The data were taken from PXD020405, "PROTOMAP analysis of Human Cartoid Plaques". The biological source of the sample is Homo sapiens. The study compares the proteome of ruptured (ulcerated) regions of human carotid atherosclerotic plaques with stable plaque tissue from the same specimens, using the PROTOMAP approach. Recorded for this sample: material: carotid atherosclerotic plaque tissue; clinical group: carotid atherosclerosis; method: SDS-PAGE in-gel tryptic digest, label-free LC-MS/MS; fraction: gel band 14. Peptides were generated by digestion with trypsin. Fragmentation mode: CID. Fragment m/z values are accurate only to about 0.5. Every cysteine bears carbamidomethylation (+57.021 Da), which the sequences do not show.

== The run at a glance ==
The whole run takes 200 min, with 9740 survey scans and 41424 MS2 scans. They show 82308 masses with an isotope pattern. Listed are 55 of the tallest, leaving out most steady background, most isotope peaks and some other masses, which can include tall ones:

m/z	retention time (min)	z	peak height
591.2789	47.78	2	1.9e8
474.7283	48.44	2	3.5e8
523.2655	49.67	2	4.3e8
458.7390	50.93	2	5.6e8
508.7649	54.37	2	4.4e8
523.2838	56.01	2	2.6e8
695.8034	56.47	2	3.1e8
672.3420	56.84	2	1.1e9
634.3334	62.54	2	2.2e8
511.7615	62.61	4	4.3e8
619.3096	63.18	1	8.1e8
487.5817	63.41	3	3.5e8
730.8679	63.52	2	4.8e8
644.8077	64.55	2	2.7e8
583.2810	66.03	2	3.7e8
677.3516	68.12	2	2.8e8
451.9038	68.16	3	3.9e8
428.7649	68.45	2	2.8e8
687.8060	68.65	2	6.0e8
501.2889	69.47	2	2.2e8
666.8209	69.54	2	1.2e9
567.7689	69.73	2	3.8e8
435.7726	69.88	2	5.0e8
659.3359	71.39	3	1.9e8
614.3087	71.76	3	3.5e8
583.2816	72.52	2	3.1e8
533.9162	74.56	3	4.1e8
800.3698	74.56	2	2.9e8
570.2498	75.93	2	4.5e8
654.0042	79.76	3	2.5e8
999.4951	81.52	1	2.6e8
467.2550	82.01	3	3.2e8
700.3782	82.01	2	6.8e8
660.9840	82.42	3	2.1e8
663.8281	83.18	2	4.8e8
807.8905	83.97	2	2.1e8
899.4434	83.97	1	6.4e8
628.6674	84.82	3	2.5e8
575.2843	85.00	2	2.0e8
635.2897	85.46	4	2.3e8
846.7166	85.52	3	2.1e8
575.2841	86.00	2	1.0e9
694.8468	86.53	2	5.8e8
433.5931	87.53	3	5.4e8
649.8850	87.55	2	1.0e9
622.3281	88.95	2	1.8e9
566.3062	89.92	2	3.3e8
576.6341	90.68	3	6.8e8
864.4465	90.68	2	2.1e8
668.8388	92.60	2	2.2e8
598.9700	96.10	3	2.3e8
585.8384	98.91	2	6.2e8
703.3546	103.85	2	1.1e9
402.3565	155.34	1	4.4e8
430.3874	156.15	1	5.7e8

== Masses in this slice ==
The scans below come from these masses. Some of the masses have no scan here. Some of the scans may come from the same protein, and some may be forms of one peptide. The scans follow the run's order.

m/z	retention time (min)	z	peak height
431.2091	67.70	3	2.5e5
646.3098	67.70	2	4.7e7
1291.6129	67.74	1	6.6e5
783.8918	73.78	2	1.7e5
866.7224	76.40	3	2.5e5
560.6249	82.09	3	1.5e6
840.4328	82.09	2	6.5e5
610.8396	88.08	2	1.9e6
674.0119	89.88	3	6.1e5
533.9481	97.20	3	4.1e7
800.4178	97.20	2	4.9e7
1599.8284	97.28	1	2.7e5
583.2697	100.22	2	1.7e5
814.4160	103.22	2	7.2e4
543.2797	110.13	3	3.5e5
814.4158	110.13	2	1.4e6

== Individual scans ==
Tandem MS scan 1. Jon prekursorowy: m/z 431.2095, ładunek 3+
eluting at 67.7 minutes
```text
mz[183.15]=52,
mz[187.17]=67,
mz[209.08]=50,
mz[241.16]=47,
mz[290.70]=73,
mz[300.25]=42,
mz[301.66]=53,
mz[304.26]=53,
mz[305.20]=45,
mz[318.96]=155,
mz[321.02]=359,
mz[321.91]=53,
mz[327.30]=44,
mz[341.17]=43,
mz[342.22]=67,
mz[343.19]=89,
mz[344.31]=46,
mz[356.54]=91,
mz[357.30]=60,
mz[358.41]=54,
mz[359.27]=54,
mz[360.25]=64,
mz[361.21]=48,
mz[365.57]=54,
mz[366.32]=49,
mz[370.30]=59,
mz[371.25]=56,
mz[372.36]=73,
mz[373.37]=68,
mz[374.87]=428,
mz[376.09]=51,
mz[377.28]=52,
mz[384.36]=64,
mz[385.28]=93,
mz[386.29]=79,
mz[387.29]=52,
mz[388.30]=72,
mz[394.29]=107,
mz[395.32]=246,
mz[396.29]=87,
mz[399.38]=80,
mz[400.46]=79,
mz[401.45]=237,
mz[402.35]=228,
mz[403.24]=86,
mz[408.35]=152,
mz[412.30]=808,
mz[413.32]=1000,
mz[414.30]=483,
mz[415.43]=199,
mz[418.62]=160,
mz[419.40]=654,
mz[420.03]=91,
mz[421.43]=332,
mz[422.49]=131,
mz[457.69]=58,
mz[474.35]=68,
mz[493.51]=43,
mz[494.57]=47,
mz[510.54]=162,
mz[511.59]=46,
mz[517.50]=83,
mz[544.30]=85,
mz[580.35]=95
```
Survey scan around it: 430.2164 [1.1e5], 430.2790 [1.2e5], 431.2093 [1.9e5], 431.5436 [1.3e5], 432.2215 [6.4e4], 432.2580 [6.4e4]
Best match: EEGEVPASAFQK
Posterior probability: 0.85
Source protein: Caveolae-associated protein 3 (CAVIN3, Q969G5)
Ions assigned:
321.02 b6++
374.87 y7++
517.50 y10++
544.30 b5
580.35 y5

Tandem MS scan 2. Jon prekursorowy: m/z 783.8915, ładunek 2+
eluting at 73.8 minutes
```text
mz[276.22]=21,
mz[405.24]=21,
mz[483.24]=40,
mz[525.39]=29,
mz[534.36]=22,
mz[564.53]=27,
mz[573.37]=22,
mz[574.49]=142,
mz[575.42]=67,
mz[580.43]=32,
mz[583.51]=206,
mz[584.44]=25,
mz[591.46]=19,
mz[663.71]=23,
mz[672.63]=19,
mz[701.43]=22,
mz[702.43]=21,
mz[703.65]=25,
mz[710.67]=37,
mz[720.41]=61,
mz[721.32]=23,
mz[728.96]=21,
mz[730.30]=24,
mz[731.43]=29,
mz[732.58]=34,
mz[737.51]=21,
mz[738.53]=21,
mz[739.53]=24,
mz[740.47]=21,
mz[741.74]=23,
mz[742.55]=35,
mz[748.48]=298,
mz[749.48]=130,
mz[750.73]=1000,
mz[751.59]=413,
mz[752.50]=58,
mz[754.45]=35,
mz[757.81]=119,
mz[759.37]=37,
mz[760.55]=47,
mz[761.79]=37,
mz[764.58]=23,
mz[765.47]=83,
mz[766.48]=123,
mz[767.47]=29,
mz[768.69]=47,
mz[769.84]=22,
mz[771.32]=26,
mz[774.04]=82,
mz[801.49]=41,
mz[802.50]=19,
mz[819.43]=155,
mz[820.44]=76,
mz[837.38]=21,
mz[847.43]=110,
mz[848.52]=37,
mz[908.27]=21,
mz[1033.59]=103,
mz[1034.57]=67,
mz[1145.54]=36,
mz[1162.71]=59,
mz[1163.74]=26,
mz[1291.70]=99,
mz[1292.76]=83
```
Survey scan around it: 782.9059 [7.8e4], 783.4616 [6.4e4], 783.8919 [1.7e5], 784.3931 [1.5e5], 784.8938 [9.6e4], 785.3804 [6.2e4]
Best match: FKEEGEVPASAFQK
Posterior probability: 0.99
Source protein: Caveolae-associated protein 3 (CAVIN3, Q969G5)
Ions assigned:
276.22 b2
534.36 b4
573.37 b5-H2O
580.43 y5
591.46 b5
720.41 b6
721.32 b6 M+1
731.43 y7-NH3
748.48 y7
749.48 y7 M+1
801.49 b7-H2O
819.43 b7
820.44 b7 M+1
847.43 y8
848.52 y8 M+1
1033.59 y10
1034.57 y10 M+1
1162.71 y11
1163.74 y11 M+1
1291.70 y12

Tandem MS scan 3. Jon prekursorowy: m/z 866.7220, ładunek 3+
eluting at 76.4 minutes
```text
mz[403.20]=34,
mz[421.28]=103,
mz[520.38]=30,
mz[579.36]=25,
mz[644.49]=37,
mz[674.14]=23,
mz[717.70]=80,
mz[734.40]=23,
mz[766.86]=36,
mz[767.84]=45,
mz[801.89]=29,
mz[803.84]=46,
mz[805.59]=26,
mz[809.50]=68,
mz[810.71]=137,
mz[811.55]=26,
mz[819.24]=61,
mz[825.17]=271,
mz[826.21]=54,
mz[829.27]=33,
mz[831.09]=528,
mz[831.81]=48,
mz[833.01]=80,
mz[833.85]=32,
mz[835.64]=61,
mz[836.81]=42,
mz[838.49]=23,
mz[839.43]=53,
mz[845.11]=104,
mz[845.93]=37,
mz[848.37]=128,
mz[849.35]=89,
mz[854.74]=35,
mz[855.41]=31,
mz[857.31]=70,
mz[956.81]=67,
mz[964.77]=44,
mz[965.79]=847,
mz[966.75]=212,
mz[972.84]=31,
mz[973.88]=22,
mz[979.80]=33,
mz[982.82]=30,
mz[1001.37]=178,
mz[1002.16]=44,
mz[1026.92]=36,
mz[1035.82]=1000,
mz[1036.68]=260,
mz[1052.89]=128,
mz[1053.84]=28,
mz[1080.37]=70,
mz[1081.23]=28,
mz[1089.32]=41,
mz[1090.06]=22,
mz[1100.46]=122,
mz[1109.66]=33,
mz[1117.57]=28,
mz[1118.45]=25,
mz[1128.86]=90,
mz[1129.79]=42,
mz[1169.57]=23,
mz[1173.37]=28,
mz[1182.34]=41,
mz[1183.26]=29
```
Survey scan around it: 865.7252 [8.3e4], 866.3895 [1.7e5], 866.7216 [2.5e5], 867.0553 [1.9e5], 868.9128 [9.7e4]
Best match: no reliable match

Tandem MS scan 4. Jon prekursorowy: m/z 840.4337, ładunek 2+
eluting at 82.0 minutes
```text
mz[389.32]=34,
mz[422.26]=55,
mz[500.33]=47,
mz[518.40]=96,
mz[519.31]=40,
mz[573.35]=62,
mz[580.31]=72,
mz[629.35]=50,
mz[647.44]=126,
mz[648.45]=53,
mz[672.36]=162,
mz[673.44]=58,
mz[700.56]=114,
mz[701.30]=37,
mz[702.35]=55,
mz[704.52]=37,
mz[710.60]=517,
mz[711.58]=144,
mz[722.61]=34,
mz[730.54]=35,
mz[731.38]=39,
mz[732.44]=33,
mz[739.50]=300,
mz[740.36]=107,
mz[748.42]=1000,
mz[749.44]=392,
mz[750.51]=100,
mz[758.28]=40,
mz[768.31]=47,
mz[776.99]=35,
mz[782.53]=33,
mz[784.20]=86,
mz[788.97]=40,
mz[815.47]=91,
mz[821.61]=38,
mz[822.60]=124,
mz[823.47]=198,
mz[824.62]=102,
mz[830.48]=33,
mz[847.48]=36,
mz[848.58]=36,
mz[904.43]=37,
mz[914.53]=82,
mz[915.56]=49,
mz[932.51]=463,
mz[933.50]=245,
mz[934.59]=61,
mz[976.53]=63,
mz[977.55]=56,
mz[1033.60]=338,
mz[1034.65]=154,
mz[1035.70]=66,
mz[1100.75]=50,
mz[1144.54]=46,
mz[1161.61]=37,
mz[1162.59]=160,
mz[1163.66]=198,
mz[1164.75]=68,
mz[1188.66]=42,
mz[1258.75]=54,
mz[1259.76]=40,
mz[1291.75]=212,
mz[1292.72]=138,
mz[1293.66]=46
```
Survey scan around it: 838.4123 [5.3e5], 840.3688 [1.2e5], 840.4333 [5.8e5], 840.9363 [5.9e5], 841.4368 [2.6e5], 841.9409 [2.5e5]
Against scan 2, the neutral mass is about 113.08 Da heavier. The peaks in common include that scan's y5, y7, y8, y10, y11 and y12. Shifted by that mass: scan 2's b2 to 389.32 (b3 here), b4 to 647.44 (b5 here), b5 to 704.52 (b6 here), b7 to 932.51 (b8 here).
Best match: LFKEEGEVPASAFQK
Posterior probability: 0.99
Source protein: Caveolae-associated protein 3 (CAVIN3, Q969G5)
Ions assigned:
389.32 b3
422.26 y3
500.33 b4-H2O
518.40 b4
519.31 b4 M+1
580.31 y5
629.35 b5-H2O
647.44 b5
648.45 b5 M+1
704.52 b6
710.60 y13++
730.54 y7-H2O
731.38 y7-NH3
748.42 y7
749.44 y7 M+1
784.20 y14++
815.47 b7-H2O
830.48 y8-NH3
847.48 y8
914.53 b8-H2O
932.51 b8
933.50 b8 M+1
976.53 y9
1033.60 y10
1034.65 y10 M+1
1100.75 b10
1144.54 y11-H2O
1162.59 y11
1258.75 b12
1259.76 b12 M+1
1291.75 y12
1292.72 y12 M+1

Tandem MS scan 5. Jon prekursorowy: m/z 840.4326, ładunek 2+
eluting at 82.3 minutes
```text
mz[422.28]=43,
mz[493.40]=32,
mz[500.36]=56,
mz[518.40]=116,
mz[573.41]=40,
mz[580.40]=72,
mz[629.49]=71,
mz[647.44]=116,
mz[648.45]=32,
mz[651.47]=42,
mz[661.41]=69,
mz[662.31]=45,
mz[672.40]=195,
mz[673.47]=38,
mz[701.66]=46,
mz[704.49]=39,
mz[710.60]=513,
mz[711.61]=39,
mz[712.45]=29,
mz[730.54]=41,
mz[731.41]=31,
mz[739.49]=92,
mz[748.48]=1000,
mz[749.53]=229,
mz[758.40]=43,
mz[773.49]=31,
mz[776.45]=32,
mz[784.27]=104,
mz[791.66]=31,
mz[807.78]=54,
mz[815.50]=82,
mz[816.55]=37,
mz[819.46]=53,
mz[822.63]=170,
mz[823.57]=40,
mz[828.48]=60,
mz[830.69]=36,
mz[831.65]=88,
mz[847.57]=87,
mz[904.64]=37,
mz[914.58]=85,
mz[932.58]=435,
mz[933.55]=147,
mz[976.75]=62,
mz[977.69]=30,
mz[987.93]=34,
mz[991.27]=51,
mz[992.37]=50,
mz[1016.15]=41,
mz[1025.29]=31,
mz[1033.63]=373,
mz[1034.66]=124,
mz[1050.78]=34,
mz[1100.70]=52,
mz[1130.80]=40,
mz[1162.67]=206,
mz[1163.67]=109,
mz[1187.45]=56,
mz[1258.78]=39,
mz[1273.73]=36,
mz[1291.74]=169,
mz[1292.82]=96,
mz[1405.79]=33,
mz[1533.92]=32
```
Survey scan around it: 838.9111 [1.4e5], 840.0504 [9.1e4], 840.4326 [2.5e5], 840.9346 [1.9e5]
The same precursor as scan 4 and at about the same time. Recurring here: scan 4's y5, y7, y8, y10, y11, y12, y13++ and y14++.
Best match: LFKEEGEVPASAFQK
Posterior probability: 0.99
Source protein: Caveolae-associated protein 3 (CAVIN3, Q969G5)
Ions assigned:
422.28 y3
493.40 y4
500.36 b4-H2O
518.40 b4
580.40 y5
629.49 b5-H2O
647.44 b5
648.45 b5 M+1
651.47 y6
704.49 b6
710.60 y13++
730.54 y7-H2O
748.48 y7
749.53 y7 M+1
784.27 y14++
815.50 b7-H2O
831.65 precursor-H2O++
847.57 y8
904.64 a8
914.58 b8-H2O
932.58 b8
933.55 b8 M+1
1033.63 y10
1034.66 y10 M+1
1100.70 b10
1162.67 y11
1163.67 y11 M+1
1258.78 b12
1273.73 y12-H2O
1291.74 y12
1292.82 y12 M+1
1405.79 b13
1533.92 b14

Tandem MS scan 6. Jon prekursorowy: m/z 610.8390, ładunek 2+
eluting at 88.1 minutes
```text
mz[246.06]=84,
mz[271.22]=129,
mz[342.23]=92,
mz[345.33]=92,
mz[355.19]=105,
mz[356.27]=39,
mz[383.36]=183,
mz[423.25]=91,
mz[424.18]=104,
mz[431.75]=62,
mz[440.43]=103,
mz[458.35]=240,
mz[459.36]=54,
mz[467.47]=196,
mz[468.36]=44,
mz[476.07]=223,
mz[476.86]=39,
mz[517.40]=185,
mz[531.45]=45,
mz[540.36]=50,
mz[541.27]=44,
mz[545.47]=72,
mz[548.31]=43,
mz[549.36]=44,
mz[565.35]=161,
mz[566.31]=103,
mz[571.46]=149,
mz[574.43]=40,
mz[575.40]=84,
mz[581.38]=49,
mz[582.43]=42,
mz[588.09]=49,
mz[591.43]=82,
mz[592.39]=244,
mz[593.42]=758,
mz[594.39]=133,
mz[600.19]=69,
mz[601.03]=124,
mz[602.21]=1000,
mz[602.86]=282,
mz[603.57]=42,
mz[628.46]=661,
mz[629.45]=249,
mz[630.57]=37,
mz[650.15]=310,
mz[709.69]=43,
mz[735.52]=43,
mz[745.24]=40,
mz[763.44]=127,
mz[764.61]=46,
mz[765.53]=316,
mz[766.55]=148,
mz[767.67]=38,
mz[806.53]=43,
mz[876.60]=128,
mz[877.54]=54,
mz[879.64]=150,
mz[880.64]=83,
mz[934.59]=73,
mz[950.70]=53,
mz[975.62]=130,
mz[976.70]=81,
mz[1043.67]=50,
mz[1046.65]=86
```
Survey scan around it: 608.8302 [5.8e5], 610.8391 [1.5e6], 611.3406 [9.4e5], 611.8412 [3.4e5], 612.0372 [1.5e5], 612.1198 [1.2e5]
Best match: (fo)-LEANHGLLVAR
Posterior probability: 0.90
Source protein: Caveolae-associated protein 3 (CAVIN3, Q969G5)
Ions assigned:
271.22 b2
342.23 b3
345.33 y3
383.36 y7++
440.43 y8++ or y4-H2O
458.35 y4
459.36 y4 M+1
476.07 y9++
540.36 y10++
565.35 a5
571.46 y5
575.40 b5-H2O
593.42 b5
594.39 b5 M+1
602.21 precursor-H2O++
628.46 y6
629.45 y6 M+1
735.52 a7
763.44 b7
764.61 b7 M+1
765.53 y7
766.55 y7 M+1
876.60 b8
877.54 b8 M+1
879.64 y8
880.64 y8 M+1
950.70 y9
975.62 b9
976.70 b9 M+1
1046.65 b10

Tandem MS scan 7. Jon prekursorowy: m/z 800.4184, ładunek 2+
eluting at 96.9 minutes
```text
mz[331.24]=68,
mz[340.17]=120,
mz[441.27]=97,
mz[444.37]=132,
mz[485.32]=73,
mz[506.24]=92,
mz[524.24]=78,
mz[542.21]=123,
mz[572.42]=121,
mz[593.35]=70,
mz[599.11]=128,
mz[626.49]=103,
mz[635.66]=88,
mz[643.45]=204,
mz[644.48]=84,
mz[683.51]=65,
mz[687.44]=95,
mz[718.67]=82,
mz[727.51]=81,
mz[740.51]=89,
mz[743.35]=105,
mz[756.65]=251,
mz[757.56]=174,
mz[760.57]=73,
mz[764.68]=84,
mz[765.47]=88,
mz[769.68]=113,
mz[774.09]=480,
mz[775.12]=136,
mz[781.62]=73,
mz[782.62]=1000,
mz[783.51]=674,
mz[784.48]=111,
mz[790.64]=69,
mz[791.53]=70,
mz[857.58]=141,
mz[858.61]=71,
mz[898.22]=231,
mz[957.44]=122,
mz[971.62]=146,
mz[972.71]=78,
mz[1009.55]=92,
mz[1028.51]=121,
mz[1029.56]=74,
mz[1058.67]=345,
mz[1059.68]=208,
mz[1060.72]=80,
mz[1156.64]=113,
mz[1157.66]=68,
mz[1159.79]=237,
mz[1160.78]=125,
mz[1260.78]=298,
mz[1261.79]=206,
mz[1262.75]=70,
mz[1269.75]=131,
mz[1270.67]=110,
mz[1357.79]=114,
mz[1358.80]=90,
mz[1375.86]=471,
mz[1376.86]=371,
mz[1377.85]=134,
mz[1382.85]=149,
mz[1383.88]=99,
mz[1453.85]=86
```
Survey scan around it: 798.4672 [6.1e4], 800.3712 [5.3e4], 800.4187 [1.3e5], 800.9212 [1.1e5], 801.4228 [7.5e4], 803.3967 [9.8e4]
Best match: SHDTTSNTLAQLLAK
Posterior probability: 0.99
Source protein: Caveolae-associated protein 3 (CAVIN3, Q969G5)
Ions assigned:
331.24 y3
340.17 b3
441.27 b4
444.37 y4
524.24 b5-H2O
542.21 b5
572.42 y5
626.49 y6-NH3 or b12-H2O++
643.45 y6
644.48 y6 M+1
727.51 b14++
743.35 b7
756.65 y7
791.53 precursor-H2O++
857.58 y8
858.61 y8 M+1
957.44 b9
971.62 y9
972.71 y9 M+1
1028.51 b10
1029.56 b10 M+1
1058.67 y10
1059.68 y10 M+1
1156.64 b11
1157.66 b11 M+1
1159.79 y11
1160.78 y11 M+1
1260.78 y12
1261.79 y12 M+1
1269.75 b12
1270.67 b12 M+1
1357.79 y13-H2O
1375.86 y13
1376.86 y13 M+1
1382.85 b13
1383.88 b13 M+1
1453.85 b14

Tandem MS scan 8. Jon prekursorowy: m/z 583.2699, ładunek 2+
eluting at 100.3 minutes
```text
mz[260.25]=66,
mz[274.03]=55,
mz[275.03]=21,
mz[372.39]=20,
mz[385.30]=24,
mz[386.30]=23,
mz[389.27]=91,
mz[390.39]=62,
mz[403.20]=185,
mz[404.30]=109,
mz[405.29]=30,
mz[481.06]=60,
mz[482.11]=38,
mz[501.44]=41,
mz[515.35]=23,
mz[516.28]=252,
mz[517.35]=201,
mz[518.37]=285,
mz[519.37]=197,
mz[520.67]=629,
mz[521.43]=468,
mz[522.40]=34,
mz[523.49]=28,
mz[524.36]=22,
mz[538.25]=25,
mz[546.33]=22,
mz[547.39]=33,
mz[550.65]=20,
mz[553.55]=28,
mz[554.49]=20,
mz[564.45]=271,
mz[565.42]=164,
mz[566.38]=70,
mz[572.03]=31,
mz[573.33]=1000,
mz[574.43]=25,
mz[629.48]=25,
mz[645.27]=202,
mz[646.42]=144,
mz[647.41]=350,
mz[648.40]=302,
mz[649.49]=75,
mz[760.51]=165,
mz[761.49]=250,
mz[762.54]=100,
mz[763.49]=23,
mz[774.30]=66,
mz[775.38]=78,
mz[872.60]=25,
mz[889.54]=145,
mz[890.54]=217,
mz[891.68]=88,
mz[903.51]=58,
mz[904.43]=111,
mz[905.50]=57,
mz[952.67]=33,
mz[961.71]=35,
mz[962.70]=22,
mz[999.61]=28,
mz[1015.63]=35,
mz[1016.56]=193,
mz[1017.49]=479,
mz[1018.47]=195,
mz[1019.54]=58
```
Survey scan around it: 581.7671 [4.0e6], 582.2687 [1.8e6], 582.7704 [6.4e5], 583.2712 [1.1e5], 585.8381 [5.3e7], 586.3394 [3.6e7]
Best match: QMCPEEQLK as its M+3 isotope
Posterior probability: 0.80
Could also be: M(ox)NEEKEELK - 0.05
Source protein: Nuclear body protein SP140 (SP140, Q13342) (or a close relative), if the peptide is right
Ions assigned, assuming the first:
372.39 y6++
403.20 b3-NH3
629.48 y5-NH3
646.42 y5 or b5
775.38 b6
999.61 b8-NH3
1016.56 b8

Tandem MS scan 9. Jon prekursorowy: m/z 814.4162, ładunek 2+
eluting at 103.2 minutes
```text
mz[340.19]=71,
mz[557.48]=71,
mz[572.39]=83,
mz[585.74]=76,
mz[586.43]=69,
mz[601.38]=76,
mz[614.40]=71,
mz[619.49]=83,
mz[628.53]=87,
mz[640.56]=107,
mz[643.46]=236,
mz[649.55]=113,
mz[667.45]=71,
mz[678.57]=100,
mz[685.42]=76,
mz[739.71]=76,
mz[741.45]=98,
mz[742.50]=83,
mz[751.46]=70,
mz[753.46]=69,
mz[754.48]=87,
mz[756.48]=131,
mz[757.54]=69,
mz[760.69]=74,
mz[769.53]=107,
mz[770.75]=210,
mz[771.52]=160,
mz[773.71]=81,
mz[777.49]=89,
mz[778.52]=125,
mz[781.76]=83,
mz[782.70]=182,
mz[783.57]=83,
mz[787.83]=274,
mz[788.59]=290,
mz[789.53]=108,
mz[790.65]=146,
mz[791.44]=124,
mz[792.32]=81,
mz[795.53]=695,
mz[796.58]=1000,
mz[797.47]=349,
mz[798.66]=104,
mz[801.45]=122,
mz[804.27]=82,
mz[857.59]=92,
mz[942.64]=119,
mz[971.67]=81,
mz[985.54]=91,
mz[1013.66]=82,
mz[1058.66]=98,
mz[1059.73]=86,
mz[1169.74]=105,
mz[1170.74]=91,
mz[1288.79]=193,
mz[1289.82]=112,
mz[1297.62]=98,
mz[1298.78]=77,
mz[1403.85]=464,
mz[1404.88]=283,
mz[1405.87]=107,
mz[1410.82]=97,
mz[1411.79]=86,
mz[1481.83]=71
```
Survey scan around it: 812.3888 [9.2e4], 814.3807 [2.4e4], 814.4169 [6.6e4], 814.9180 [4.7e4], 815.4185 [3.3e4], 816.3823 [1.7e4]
Best match: SHDTT(fo)SNTLAQLLAK
Posterior probability: 0.45
Could also be: SHDTTS(fo)NTLAQLLAK - 0.25; SHDT(fo)TSNTLAQLLAK - 0.20
Source protein: Caveolae-associated protein 3 (CAVIN3, Q969G5)
Ions assigned, assuming the first:
340.19 b3
572.39 y5
643.46 y6
649.55 b12++
741.45 b14++
753.46 b7-H2O
756.48 y7
757.54 y7 M+1
857.59 y8
971.67 y9
985.54 b9
1058.66 y10
1169.74 y11-H2O
1288.79 y12
1289.82 y12 M+1
1297.62 b12
1298.78 b12 M+1
1403.85 y13
1404.88 y13 M+1
1410.82 b13
1411.79 b13 M+1
1481.83 b14

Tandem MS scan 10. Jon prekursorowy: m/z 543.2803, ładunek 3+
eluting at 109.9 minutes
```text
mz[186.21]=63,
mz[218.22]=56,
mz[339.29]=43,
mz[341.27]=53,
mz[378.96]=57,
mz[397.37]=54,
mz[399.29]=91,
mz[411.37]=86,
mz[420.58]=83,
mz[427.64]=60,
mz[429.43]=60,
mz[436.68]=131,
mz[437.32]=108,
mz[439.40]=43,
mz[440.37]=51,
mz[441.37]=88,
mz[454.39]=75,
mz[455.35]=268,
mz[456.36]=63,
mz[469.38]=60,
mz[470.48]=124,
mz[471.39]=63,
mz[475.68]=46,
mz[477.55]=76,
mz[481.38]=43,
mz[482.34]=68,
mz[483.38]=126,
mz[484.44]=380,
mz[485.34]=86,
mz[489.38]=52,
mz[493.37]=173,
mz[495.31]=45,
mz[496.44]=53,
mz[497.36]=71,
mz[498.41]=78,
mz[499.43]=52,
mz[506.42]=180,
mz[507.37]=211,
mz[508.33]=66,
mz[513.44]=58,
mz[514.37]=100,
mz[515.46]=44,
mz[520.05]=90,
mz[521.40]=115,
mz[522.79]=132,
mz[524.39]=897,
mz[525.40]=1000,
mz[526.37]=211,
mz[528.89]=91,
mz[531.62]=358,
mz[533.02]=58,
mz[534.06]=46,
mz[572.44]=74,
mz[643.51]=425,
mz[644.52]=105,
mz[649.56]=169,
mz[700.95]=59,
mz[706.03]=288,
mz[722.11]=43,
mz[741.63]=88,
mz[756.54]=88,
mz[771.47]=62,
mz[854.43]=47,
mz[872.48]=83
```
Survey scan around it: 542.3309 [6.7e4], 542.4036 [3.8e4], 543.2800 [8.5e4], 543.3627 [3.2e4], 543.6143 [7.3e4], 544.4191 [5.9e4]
Best match: (fo)-SHDTTSNTLAQLLAK
Posterior probability: 0.45
Could also be: SHDTTS(fo)NTLAQLLAK - 0.20; S(fo)HDTTSNTLAQLLAK - 0.10
Source protein: Caveolae-associated protein 3 (CAVIN3, Q969G5), if the peptide is right
Ions assigned, assuming the first:
218.22 y2
378.96 y7++
429.43 y8++
436.68 b8++
484.44 b9-H2O++
493.37 b9++
528.89 b10++
572.44 y5
643.51 y6
644.52 y6 M+1
649.56 b12++
706.03 b13++
741.63 b14++
756.54 y7
771.47 b7
872.48 b8

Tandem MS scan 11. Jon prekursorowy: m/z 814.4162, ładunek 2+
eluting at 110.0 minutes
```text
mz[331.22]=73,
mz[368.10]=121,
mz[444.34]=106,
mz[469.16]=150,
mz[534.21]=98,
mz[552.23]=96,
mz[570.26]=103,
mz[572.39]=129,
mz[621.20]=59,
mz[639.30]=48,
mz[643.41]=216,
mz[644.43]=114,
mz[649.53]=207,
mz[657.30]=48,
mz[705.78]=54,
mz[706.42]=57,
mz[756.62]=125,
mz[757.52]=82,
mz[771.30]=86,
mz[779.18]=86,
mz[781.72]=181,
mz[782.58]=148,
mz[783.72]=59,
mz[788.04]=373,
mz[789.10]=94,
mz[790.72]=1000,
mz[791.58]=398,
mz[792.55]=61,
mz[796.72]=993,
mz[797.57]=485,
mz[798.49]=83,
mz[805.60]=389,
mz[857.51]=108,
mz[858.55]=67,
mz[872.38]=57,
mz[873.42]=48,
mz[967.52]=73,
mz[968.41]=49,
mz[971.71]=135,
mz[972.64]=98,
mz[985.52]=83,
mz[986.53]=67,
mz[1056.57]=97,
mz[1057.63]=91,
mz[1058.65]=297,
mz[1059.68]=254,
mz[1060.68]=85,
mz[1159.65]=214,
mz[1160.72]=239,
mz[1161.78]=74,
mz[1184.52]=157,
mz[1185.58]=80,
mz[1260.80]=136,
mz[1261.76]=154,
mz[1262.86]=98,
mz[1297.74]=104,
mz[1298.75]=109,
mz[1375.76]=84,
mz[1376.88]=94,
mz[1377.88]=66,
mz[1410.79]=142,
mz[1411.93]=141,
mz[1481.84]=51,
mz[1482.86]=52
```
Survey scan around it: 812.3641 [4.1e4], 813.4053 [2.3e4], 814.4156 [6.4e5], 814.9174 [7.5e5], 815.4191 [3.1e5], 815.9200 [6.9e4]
Against scan 7, the neutral mass is about 28.00 Da heavier. The peaks in common include that scan's y6, y7, y8, y9, y10, y11, y12 and y13. Shifted by that mass: scan 7's b3 to 368.10, b4 to 469.16, b5 to 570.26, b7 to 771.30, b9 to 985.52.
Best match: (fo)-SHDTTSNTLAQLLAK
Posterior probability: 0.75
Could also be: S(fo)HDTTSNTLAQLLAK - 0.10
Source protein: Caveolae-associated protein 3 (CAVIN3, Q969G5)
Ions assigned, assuming the first:
331.22 y3
368.10 b3
444.34 y4
469.16 b4
552.23 b5-H2O
570.26 b5
572.39 y5
639.30 b6-H2O
643.41 y6
644.43 y6 M+1
649.53 b12++
657.30 b6
705.78 b13++
756.62 y7
771.30 b7
805.60 precursor-H2O++
857.51 y8
858.55 y8 M+1
872.38 b8
967.52 b9-H2O
971.71 y9
972.64 y9 M+1
985.52 b9
1056.57 b10
1058.65 y10
1059.68 y10 M+1
1159.65 y11
1184.52 b11
1185.58 b11 M+1
1260.80 y12
1297.74 b12
1375.76 y13
1410.79 b13
1411.93 b13 M+1
1481.84 b14
1482.86 b14 M+1

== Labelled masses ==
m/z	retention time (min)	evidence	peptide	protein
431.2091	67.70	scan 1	EEGEVPASAFQK	CAVIN3
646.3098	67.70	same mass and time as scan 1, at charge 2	EEGEVPASAFQK	CAVIN3
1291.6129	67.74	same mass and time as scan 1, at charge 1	EEGEVPASAFQK	CAVIN3
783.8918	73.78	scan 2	FKEEGEVPASAFQK	CAVIN3
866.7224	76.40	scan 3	unknown	-
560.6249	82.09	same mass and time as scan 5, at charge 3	LFKEEGEVPASAFQK	CAVIN3
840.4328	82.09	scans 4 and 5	LFKEEGEVPASAFQK	CAVIN3
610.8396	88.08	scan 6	(fo)-LEANHGLLVAR	CAVIN3
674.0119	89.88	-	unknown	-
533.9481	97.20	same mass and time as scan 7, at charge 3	SHDTTSNTLAQLLAK	CAVIN3
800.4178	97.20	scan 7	SHDTTSNTLAQLLAK	CAVIN3
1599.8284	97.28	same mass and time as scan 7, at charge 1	SHDTTSNTLAQLLAK	CAVIN3
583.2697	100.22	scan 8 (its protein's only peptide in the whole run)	QMCPEEQLK as its M+3 isotope (uncertain)	SP140 (or a close relative), if the peptide is right (rests on one peptide)
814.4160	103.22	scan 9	SHDTT(fo)SNTLAQLLAK (site uncertain)	CAVIN3
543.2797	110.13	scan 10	(fo)-SHDTTSNTLAQLLAK (only a guess)	CAVIN3, if the peptide is right
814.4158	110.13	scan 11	(fo)-SHDTTSNTLAQLLAK (site uncertain)	CAVIN3

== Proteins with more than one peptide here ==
- Scans 1, 2, 4, 5, 6, 7, 9 and 11: 5 peptides of Caveolae-associated protein 3 (CAVIN3, Q969G5). These scans cover residues 70-84, 109-119 and 126-140 of its 261 residues. Scan 10 may belong here too.